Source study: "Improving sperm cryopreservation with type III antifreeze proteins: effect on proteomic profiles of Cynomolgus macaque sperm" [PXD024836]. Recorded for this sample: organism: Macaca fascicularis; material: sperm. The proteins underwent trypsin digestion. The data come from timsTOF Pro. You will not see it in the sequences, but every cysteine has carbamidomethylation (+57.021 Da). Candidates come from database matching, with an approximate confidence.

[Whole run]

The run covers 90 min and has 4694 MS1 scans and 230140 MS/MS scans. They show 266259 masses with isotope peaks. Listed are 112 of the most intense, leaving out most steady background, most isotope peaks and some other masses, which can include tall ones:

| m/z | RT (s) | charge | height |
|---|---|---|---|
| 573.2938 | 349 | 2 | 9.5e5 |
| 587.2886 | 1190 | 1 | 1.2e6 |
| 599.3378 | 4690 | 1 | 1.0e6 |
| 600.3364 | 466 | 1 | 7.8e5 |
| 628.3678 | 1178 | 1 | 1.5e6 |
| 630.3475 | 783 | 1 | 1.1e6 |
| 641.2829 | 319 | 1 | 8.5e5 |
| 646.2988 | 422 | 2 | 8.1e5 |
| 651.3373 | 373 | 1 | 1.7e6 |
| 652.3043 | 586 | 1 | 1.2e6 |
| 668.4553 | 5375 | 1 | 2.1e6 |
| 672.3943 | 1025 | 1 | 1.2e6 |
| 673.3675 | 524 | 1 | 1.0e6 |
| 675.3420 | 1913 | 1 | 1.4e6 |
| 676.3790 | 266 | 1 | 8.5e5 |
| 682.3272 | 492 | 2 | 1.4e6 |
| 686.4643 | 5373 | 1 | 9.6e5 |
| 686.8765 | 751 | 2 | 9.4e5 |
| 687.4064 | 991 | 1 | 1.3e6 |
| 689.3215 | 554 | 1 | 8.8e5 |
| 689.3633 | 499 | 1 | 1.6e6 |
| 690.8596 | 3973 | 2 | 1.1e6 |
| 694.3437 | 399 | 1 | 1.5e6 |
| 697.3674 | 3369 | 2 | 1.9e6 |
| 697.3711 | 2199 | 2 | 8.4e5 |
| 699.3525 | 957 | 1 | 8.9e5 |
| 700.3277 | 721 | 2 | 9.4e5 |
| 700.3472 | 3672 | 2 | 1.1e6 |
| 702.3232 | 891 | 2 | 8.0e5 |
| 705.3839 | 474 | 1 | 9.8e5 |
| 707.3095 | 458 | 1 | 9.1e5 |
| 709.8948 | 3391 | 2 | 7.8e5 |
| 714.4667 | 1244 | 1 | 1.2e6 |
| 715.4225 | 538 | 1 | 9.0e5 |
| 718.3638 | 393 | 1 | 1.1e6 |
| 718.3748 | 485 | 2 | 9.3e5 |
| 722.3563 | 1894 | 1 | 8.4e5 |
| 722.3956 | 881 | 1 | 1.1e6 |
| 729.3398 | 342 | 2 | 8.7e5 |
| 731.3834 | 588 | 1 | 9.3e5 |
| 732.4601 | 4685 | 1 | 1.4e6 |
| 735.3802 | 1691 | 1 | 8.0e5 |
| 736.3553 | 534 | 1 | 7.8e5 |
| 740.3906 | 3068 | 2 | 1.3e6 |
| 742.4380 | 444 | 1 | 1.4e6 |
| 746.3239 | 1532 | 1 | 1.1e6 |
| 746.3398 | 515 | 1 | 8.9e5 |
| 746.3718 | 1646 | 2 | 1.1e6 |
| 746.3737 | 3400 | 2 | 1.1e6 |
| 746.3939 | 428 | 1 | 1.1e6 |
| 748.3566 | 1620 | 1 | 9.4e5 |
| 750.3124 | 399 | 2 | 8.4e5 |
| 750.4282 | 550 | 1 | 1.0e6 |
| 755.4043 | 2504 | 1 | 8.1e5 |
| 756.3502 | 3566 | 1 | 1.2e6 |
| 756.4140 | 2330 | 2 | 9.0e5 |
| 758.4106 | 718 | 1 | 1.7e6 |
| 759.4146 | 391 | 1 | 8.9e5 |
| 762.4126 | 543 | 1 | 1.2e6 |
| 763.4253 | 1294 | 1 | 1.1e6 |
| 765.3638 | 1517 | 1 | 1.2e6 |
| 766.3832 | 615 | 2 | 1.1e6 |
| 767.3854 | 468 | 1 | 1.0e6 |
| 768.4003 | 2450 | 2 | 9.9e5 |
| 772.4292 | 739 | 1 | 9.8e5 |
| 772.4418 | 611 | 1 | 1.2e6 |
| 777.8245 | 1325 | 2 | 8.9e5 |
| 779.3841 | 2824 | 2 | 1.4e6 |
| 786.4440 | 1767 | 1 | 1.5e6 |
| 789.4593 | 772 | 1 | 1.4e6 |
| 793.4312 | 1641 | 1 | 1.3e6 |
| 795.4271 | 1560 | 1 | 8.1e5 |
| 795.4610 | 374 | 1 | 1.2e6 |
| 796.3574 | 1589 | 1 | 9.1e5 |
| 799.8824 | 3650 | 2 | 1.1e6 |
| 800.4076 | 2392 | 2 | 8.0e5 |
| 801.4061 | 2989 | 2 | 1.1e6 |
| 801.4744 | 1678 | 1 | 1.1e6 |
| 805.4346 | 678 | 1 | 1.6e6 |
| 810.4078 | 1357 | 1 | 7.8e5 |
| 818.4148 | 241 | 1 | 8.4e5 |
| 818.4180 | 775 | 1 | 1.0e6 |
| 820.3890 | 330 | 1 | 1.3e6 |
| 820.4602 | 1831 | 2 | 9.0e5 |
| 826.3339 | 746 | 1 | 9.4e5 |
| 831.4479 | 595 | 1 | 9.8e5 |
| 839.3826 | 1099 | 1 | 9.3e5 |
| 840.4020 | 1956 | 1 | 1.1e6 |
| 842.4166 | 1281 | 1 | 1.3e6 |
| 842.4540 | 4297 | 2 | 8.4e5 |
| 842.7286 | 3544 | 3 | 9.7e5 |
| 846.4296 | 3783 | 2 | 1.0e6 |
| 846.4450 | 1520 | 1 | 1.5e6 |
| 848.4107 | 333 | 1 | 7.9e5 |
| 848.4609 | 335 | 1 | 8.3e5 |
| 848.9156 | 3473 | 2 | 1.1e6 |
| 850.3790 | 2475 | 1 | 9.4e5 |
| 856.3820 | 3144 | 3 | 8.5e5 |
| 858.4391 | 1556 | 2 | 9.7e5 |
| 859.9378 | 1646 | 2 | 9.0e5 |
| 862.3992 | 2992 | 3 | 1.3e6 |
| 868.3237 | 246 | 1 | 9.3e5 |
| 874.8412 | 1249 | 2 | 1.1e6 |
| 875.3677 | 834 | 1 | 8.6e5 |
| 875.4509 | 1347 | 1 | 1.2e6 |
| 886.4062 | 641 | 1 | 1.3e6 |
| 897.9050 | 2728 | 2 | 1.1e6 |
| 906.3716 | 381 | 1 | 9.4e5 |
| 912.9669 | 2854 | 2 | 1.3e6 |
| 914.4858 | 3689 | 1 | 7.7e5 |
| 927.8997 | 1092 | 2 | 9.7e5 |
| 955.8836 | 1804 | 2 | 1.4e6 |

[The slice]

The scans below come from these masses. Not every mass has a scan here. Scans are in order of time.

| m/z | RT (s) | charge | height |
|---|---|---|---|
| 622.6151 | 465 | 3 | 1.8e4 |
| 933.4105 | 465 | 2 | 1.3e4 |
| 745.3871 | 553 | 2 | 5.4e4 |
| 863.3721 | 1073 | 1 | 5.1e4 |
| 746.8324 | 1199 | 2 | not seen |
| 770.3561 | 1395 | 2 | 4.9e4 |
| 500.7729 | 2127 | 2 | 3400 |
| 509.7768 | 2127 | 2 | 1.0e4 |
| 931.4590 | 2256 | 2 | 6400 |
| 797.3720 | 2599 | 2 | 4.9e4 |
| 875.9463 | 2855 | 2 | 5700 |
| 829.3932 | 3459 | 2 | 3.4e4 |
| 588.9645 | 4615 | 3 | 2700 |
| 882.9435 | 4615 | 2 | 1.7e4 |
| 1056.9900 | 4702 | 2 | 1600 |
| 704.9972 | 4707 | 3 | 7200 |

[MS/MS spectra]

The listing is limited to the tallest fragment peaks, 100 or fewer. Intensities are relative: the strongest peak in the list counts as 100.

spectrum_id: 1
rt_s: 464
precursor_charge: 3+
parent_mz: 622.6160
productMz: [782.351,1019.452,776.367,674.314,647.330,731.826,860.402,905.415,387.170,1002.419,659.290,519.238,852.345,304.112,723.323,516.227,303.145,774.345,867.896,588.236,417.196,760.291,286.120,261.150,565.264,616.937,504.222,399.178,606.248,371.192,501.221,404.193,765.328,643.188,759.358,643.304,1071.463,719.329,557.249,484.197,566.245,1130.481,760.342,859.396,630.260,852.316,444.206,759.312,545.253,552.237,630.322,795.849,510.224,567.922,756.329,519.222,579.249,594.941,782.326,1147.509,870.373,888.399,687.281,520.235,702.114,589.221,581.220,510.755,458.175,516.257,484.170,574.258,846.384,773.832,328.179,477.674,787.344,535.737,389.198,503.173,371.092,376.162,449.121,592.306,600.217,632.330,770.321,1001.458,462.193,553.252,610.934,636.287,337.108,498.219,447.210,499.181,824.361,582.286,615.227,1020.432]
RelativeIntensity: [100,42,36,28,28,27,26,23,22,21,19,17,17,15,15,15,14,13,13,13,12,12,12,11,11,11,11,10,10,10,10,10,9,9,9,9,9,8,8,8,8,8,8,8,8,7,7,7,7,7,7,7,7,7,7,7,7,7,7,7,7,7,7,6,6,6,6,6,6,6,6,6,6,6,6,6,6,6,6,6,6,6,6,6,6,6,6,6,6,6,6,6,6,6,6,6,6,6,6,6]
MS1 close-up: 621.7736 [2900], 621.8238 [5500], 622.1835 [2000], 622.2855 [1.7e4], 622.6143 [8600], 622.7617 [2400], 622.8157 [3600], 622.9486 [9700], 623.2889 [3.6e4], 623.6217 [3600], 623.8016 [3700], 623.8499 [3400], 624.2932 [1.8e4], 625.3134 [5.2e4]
Candidate sequences:
1) MK(+43.01)TDSLQNEEKEENK (confidence 0.85)
2) (+43.01)-MKTDSLQNEEKEENK (confidence 0.05)
Peak annotations (top candidate):
261.150: y2
286.120: b2-17
303.145: b2
304.112: int. TDS
387.170: b3-17
404.193: b3
417.196: int. TDSL
444.206: y7-18^2
501.221: y4-18
510.224: y8^2
516.227: int. EEKE
519.222: b4
519.238: y4
574.258: y9^2
588.236: b5-18
589.221: b5-17
606.248: b5
616.937: parent-17^3
647.330: y5
674.314: b11^2
719.329: b6
723.323: y12-17^2
731.826: y12^2
773.832: y13-17^2
776.367: y6
782.351: y13^2
859.396: y14-17^2
867.896: y14^2
905.415: y7
1002.419: y8-17
1019.452: y8
1130.481: y9-17
1147.509: y9

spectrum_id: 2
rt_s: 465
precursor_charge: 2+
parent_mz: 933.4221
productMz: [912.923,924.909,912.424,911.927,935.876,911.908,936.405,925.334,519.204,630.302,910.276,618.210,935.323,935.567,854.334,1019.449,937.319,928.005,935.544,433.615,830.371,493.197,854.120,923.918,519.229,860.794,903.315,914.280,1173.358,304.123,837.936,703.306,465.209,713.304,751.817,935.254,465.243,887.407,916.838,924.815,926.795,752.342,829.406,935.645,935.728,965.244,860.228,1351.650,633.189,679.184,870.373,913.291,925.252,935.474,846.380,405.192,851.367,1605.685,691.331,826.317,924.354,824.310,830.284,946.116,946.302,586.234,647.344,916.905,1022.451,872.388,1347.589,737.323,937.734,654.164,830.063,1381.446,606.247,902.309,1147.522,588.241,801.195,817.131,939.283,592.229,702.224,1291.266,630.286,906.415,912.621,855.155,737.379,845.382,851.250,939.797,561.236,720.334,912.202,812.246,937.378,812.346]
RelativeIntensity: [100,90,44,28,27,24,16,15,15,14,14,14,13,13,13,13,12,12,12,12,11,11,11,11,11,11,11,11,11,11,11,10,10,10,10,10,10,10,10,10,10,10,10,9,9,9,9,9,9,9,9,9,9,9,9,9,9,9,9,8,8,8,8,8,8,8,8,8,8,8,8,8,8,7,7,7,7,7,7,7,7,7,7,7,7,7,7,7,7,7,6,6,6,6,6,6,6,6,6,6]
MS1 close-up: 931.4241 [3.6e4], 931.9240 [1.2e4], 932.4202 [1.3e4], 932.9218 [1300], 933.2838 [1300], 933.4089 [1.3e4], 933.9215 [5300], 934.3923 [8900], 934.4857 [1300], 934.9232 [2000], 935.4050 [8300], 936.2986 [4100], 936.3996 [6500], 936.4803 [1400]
Candidate sequences:
1) MK(+43.01)TDSLQNEEKEENK (confidence 0.40)
2) something unlisted (confidence 0.60)
Peak annotations:
519.229: b4
588.241: b5-18
606.247: b5
630.302: y5-17
647.344: y5
830.371: b7-17
851.367: b14-18^2
887.407: y7-18
924.909: parent-17^2
1019.449: y8
1147.522: y9
1347.589: b11
1605.685: b13

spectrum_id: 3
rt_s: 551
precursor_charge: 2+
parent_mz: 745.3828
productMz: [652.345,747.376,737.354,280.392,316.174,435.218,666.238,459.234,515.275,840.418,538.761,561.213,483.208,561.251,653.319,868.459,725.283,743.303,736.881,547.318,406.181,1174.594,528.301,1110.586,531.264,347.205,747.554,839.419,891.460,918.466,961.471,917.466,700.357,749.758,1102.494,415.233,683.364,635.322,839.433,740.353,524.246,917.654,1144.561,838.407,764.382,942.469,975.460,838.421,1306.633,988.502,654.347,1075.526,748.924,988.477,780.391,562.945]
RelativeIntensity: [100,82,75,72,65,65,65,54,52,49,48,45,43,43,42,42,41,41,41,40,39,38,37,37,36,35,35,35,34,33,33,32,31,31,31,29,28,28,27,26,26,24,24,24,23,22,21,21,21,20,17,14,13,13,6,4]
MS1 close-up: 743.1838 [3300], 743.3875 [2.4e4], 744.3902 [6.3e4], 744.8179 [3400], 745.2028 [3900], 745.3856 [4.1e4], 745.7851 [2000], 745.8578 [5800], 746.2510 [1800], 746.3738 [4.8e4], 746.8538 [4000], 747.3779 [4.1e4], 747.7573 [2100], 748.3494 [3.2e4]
Candidate sequences:
1) ALMVSAHQHPATAR (confidence 0.99)
Peak annotations:
347.205: y3
415.233: b4
459.234: y8^2
635.322: y6-17
652.345: y6
653.319: y12^2
736.881: parent-17^2
780.391: y7
838.421: b8
917.466: y8
918.466: y8 M+1
975.460: b9
988.502: y9
1075.526: y10
1174.594: y11

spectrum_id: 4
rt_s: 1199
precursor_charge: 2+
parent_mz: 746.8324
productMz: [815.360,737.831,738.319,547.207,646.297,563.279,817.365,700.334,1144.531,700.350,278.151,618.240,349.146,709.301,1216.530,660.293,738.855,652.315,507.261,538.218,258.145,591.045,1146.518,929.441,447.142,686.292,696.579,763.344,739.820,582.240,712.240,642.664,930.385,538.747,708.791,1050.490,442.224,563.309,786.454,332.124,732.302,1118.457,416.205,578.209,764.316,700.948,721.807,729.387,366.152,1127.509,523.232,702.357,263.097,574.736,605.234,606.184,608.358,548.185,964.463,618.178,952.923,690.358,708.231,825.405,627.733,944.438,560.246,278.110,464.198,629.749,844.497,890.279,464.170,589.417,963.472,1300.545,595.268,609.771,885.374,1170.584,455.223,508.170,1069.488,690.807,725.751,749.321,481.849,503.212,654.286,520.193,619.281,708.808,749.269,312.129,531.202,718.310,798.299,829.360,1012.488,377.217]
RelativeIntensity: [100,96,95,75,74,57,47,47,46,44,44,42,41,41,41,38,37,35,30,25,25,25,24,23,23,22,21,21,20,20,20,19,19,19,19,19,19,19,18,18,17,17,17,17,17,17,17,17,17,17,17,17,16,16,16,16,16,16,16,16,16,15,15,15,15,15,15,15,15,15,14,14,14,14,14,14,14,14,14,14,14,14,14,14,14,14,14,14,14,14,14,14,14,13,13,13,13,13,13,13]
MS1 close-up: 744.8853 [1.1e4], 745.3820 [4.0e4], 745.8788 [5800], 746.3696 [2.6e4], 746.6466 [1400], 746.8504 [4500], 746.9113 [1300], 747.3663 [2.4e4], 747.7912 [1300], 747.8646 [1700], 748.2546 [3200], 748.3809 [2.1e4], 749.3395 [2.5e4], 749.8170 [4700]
Candidate sequences:
1) SNFDTIDHGEVMK (confidence 0.99)
Peak annotations:
278.151: y2
332.124: b3-17
349.146: b3
377.217: y3
447.142: b4-17
464.170: b4
547.207: b5-18
548.185: b5-17
563.279: y5
646.297: y11^2
660.293: b6-18
700.334: y6
737.831: parent-18^2
738.319: parent-17^2
815.360: y7
930.385: b8
1144.531: y10

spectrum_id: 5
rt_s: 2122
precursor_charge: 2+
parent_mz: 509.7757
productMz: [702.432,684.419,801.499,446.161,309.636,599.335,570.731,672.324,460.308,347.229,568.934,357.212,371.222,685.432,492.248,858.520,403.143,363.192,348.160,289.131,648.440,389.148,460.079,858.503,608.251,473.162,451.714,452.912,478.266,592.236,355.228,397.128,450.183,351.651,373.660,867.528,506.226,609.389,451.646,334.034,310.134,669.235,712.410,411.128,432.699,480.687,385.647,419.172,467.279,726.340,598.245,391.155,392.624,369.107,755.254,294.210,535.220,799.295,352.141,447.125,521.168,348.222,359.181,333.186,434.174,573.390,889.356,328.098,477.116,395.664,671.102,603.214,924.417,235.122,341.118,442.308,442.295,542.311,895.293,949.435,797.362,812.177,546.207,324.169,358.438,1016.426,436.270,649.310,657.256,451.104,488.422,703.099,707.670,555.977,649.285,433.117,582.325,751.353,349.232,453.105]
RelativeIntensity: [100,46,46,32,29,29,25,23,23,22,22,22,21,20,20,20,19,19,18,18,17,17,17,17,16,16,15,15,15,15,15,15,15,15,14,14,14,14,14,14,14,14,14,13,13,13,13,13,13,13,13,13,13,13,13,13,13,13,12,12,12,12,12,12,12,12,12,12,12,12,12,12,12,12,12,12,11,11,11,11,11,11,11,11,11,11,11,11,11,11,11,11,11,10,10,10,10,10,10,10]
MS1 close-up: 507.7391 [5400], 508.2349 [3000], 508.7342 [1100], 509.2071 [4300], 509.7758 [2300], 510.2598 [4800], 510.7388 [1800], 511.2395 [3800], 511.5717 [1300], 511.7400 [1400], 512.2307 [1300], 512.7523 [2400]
Candidate sequences:
1) CGVEIISLK (confidence 0.99)
Peak annotations:
289.131: a3
347.229: y3
442.295: y4-18
446.161: b4
460.308: y4
573.390: y5
684.419: y6-18
702.432: y6
801.499: y7
858.520: y8

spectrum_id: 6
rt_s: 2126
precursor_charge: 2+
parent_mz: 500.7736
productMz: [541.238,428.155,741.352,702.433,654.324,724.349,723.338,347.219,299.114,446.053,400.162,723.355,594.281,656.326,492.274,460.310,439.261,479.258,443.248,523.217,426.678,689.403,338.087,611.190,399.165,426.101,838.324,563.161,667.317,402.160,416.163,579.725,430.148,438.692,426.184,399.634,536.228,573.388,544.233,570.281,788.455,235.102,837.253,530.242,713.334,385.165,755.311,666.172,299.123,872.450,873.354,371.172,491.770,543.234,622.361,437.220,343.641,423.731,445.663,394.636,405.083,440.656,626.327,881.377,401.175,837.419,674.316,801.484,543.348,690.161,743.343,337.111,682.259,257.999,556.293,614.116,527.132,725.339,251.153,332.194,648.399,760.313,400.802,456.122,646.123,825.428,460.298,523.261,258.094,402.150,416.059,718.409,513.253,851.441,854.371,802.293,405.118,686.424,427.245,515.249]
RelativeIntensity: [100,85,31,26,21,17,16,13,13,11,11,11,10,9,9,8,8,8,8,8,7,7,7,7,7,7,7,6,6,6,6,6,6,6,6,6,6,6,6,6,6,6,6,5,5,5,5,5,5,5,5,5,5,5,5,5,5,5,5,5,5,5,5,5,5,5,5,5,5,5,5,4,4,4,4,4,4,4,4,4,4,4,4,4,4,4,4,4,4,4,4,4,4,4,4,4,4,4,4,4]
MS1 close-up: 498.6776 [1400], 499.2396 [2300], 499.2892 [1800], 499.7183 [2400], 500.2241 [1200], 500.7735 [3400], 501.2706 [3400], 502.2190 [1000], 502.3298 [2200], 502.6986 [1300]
Candidate sequences: no reliable match

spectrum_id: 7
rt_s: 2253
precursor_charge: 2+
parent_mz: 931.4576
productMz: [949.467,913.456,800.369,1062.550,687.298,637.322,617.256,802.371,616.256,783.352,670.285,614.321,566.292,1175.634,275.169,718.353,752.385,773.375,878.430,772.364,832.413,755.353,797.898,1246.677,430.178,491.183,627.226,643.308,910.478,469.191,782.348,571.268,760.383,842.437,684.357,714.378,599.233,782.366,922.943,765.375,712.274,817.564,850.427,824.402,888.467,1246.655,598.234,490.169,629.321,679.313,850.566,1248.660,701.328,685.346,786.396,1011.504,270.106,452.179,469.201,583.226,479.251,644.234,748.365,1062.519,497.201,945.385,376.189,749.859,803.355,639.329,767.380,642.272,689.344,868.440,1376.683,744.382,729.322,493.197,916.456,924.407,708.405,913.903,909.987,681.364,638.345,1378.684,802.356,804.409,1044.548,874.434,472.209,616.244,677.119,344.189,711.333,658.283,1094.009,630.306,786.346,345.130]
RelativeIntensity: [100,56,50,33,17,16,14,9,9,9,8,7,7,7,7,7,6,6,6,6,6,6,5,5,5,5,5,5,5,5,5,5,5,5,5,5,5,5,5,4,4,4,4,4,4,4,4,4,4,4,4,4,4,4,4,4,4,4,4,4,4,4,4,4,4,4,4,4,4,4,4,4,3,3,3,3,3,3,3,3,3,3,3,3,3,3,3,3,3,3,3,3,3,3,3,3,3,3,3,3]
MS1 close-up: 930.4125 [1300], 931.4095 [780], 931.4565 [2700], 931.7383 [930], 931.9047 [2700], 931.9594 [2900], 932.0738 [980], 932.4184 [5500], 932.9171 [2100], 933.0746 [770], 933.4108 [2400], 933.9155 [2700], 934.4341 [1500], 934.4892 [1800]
Candidate sequences:
1) AADTQEALLPSQASGFAGK (confidence 0.99)
Peak annotations:
275.169: y3
469.201: b5-18
479.251: y5
566.292: y6
598.234: b6-18
599.233: b6-17
616.256: b6
637.322: y7
687.298: b7
748.365: y8-17
752.385: y15^2
765.375: y8
782.366: b8-18
783.352: b8-17
800.369: b8
913.456: b9
922.943: parent-17^2
949.467: y10
1044.548: y11-18
1062.550: y11
1175.634: y12
1246.677: y13

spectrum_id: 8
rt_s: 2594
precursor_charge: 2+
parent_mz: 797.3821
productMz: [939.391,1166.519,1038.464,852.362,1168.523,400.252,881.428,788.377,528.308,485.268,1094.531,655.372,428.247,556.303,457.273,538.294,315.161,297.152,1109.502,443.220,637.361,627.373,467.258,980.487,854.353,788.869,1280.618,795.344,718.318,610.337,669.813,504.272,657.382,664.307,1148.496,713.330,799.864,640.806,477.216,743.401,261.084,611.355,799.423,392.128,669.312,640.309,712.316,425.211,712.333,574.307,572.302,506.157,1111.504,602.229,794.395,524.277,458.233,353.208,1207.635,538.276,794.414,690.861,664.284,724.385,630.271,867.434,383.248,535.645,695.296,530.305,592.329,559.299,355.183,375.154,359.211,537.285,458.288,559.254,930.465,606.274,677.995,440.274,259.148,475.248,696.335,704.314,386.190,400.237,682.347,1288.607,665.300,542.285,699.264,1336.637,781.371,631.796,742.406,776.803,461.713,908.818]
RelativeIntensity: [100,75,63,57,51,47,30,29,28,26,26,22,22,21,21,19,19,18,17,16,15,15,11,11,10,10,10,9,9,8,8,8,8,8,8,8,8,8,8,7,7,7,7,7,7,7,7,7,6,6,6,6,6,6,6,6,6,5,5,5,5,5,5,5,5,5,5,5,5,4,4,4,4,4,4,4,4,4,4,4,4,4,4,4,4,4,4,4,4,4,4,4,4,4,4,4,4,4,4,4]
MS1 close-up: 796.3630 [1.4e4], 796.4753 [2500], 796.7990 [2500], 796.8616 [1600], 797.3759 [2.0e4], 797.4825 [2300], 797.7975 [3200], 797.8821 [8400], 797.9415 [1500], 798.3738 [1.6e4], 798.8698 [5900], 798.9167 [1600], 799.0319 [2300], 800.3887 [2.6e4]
Candidate sequences:
1) GLSGIGAVSGMCTLDR (confidence 0.99)
Peak annotations:
297.152: b4-18
315.161: b4
400.252: a5
428.247: b5
457.273: a6
467.258: b6-18
485.268: b6
504.272: y4
528.308: a7
538.294: b7-18
556.303: b7
631.796: y12-17^2
637.361: b8-18
640.309: y12^2
640.806: y12^2 M+1
655.372: b8
664.307: y5
712.333: y14^2
724.385: b9-18
742.406: b9
788.377: parent-18^2
788.869: parent-17^2
795.344: y6
799.423: b10
852.362: y7
930.465: b11
939.391: y8
1038.464: y9
1109.502: y10
1148.496: y11-18
1166.519: y11
1336.637: y13

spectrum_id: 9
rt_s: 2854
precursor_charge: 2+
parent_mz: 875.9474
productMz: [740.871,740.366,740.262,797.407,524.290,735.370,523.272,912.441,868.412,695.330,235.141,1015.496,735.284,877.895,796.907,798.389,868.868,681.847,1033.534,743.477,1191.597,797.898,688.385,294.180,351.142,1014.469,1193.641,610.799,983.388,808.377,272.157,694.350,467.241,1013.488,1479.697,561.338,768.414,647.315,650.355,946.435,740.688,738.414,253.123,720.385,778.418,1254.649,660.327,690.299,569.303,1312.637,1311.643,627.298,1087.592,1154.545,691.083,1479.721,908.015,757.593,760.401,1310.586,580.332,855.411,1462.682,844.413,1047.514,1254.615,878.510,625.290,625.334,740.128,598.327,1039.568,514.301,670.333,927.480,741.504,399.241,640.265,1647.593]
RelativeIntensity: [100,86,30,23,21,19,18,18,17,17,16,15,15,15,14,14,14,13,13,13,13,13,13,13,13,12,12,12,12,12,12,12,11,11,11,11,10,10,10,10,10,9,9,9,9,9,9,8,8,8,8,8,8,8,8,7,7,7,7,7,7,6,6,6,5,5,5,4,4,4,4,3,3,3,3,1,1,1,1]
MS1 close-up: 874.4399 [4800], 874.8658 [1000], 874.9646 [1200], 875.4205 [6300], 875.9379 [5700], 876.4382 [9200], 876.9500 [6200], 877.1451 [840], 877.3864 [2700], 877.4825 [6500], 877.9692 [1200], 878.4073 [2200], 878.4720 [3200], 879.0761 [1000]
Candidate sequences:
1) SALPAGQLTSLSEYASR (confidence 0.99)
Peak annotations:
272.157: b3
625.290: y5
625.334: b7
647.315: y12-18^2
720.385: b8-18
738.414: b8
740.366: y14^2
740.871: y14^2 M+1
796.907: y15^2
797.407: y15^2 M+1
808.377: y7-17
912.441: y8
1013.488: y9
1039.568: b11
1254.649: y11
1311.643: y12
1312.637: y12 M+1
1462.682: y14-17
1479.721: y14

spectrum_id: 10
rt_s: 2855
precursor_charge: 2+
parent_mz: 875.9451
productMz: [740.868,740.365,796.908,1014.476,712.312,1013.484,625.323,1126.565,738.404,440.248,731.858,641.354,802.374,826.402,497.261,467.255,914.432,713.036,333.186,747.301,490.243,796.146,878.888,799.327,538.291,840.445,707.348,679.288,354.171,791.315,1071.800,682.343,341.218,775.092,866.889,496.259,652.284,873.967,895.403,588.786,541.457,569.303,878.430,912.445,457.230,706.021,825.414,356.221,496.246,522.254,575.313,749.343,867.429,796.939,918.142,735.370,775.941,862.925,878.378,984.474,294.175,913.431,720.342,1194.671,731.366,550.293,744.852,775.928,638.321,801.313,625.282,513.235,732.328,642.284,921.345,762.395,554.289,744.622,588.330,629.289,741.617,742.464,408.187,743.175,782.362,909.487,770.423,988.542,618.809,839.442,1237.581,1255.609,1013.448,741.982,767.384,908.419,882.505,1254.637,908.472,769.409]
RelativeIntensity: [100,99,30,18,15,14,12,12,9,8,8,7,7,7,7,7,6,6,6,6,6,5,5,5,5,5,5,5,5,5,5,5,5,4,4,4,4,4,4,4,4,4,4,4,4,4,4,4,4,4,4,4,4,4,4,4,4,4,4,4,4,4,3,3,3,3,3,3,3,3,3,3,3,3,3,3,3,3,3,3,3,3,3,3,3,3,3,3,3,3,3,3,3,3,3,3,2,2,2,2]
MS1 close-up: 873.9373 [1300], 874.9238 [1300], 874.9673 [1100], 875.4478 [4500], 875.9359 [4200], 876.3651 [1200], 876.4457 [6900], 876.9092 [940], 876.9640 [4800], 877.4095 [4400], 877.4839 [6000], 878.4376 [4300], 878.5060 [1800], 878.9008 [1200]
Same precursor as scan 9 and at about the same time. The peaks in common include scan 9's b7, b8, y5, y8, y9, y11, y14^2 and y15^2.
Candidate sequences:
1) SALPAGQLTSLSEYASR (confidence 0.99)
Peak annotations:
333.186: y3
354.171: int. PAGQ
440.248: b5
467.255: int. PAGQL
496.246: y4
497.261: b6
618.809: y11-18^2
625.282: y5
625.323: b7
712.312: y6
731.366: y14-18^2
731.858: y14-17^2
738.404: b8
740.365: y14^2
740.868: y14^2 M+1
796.908: y15^2
825.414: y7
839.442: b9
867.429: parent-17^2
895.403: y8-17
908.472: b10-18
912.445: y8
1013.484: y9
1126.565: y10
1237.581: y11-17
1254.637: y11

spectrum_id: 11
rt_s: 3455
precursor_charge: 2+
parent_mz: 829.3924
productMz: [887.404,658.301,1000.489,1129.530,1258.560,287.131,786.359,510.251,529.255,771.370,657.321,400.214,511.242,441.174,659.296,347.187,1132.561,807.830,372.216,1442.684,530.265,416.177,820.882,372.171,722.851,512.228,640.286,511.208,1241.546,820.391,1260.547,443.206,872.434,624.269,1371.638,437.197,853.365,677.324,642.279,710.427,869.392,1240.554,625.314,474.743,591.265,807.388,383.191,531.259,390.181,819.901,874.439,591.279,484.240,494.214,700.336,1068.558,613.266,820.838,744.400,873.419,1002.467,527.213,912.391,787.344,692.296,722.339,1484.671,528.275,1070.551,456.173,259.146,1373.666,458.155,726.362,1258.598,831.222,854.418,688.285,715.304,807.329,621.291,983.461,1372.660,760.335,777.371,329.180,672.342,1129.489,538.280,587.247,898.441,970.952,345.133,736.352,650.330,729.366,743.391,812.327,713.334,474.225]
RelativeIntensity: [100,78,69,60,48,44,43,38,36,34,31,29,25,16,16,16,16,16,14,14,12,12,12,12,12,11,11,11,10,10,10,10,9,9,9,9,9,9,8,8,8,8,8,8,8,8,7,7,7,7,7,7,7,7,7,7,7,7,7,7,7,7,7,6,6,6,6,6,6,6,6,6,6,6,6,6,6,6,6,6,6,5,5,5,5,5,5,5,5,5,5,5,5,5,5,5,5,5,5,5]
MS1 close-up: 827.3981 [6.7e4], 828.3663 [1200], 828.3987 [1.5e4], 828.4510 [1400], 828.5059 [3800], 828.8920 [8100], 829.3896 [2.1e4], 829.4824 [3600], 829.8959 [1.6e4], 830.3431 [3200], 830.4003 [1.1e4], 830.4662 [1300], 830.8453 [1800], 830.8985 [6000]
Candidate sequences:
1) SQALEELTEFYEAK (confidence 0.99)
Peak annotations:
287.131: b3
329.180: y3-18
347.187: y3
372.171: int. LEE
383.191: b4-17
400.214: b4
443.206: int. ALEE
510.251: y4
511.242: b5-18
512.228: b5-17
529.255: b5
640.286: b6-18
657.321: y5
658.301: b6
677.324: y11-18^2
713.334: y12-17^2
743.391: a7
771.370: b7
777.371: y13-17^2
786.359: y6
820.391: parent-18^2
820.882: parent-17^2
854.418: b8-18
869.392: y7-18
872.434: b8
887.404: y7
983.461: b9-18
1000.489: y8
1129.530: y9
1240.554: y10-18
1241.546: y10-17
1258.560: y10
1371.638: y11
1442.684: y12

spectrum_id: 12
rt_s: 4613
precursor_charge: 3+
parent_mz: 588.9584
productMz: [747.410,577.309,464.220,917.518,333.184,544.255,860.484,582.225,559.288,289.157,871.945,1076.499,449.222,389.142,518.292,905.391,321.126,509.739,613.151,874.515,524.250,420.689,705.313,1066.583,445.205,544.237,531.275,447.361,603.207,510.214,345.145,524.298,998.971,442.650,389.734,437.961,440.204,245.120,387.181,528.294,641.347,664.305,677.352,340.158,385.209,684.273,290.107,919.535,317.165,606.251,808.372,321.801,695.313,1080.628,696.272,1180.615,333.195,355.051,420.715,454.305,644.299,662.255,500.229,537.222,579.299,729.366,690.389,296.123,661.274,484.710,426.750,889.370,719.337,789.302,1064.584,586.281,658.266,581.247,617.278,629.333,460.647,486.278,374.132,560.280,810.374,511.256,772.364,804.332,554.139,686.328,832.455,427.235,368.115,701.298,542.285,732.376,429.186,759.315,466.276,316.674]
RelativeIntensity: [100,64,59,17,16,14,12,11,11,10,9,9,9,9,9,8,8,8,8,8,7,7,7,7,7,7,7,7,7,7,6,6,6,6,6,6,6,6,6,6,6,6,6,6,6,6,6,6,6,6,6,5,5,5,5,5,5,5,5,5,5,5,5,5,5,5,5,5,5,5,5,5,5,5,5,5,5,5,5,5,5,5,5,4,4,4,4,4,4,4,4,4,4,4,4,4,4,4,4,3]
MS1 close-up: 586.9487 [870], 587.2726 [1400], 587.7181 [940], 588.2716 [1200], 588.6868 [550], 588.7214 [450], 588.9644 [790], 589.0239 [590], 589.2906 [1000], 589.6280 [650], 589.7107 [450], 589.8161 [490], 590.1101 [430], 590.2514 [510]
Candidate sequences:
1) SNVGVEDFGLGLLMASR (confidence 0.90)
Peak annotations:
245.120: y2-17
289.157: y5^2
333.184: y3
340.158: b4-18
440.204: b5-17
464.220: y4
559.288: y5-18
560.280: y5-17
577.309: y5
586.281: b6
684.273: b7-17
690.389: y6
701.298: b7
747.410: y7
860.484: y8
905.391: b9
917.518: y9
1064.584: y10

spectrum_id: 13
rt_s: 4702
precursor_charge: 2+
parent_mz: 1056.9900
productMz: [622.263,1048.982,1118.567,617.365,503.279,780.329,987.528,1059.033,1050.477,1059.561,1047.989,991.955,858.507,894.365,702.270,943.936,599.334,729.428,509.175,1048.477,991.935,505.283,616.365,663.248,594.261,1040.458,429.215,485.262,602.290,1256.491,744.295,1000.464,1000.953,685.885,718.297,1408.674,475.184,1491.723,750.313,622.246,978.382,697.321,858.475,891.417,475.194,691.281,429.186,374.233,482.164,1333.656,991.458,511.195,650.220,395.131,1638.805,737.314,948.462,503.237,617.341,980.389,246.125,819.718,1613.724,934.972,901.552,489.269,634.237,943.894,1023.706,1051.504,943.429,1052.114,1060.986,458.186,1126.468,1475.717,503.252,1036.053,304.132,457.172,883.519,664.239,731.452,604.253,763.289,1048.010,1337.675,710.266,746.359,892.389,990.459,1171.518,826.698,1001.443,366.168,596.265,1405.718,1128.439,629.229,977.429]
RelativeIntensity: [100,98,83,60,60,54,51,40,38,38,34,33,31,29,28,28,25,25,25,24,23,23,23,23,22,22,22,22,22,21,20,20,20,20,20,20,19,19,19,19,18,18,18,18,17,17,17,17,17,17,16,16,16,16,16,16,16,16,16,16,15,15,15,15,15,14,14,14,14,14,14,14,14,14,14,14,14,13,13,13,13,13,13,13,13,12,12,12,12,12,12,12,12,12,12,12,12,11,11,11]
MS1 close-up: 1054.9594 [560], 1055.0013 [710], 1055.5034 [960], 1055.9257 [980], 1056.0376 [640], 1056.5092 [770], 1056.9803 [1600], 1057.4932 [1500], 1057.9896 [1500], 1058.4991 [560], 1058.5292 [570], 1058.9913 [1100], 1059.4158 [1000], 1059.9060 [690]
Candidate sequences:
1) INSCFSANTMEEIIENLK (confidence 0.99)
Peak annotations:
374.233: y3
475.194: b4
482.164: int. SCFS
485.262: y4-18
503.279: y4
509.175: int. NSCF
599.334: y5-17
604.253: b5-18
616.365: y5
622.263: b5
691.281: b6-18
746.359: y13^2
763.289: b7-17
780.329: b7
858.507: y7
891.417: y15-17^2
894.365: b8
943.429: y16^2
943.936: y16^2 M+1
977.429: b9-18
978.382: b9-17
987.528: y8
991.458: y17-18^2
991.955: y17-17^2
1000.464: y17^2
1047.989: parent-18^2
1048.477: parent-17^2
1118.567: y9
1126.468: b10
1333.656: y11
1491.723: y13
1638.805: y14

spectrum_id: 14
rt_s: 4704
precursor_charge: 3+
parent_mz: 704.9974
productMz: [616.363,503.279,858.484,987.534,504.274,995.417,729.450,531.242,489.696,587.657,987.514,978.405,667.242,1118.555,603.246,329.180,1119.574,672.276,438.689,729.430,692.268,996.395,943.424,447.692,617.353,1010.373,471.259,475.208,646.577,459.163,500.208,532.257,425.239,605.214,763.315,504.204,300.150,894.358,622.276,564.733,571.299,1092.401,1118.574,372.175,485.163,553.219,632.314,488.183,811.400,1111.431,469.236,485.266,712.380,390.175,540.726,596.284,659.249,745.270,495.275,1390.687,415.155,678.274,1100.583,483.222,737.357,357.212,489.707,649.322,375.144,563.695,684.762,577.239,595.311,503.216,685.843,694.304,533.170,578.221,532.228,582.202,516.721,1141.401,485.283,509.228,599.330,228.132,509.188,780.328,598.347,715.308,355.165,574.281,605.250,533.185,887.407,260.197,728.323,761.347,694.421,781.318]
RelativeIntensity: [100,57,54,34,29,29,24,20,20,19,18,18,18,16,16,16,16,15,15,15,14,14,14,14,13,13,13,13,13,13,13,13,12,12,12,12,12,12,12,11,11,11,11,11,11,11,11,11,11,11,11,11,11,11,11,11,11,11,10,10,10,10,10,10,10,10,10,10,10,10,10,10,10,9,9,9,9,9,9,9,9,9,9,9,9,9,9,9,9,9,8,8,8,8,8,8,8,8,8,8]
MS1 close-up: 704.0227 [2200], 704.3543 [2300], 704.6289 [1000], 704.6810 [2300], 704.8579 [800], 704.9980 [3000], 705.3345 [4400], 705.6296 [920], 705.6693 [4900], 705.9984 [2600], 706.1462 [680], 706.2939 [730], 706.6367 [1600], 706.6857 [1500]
Same neutral mass as scan 13, at another charge and at about the same time. Recurring here: that scan's b5, b7, b8, y4, y5, y8, y9 and y16^2.
Candidate sequences:
1) INSCFSANTMEEIIENLK (confidence 0.99)
Peak annotations:
228.132: b2
260.197: y2
357.212: y3-17
372.175: int. EEI
485.266: y4-18
503.216: int. MEEI
503.279: y4
598.347: y5-18
599.330: y5-17
605.250: b5-17
616.363: y5
622.276: b5
692.268: b6-17
729.450: y6
737.357: y13-18^2
763.315: b7-17
780.328: b7
811.400: y14-17^2
858.484: y7
894.358: b8
943.424: y16^2
978.405: b9-17
987.534: y8
995.417: b9
1100.583: y9-18
1118.574: y9
1119.574: y9 M+1

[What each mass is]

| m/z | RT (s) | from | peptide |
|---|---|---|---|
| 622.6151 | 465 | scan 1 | MK(+43.01)TDSLQNEEKEENK (site uncertain) |
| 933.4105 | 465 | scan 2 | MK(+43.01)TDSLQNEEKEENK (only a guess) |
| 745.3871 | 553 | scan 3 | ALMVSAHQHPATAR |
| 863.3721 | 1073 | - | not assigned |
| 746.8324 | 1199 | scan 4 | SNFDTIDHGEVMK |
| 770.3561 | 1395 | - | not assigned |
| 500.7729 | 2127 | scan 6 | not assigned |
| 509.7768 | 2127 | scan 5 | CGVEIISLK |
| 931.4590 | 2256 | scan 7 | AADTQEALLPSQASGFAGK |
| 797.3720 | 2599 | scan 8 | GLSGIGAVSGMCTLDR |
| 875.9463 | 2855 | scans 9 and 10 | SALPAGQLTSLSEYASR |
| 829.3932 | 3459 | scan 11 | SQALEELTEFYEAK |
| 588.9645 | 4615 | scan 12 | SNVGVEDFGLGLLMASR |
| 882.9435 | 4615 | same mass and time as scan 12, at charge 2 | SNVGVEDFGLGLLMASR |
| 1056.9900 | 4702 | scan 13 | INSCFSANTMEEIIENLK |
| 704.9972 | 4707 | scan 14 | INSCFSANTMEEIIENLK |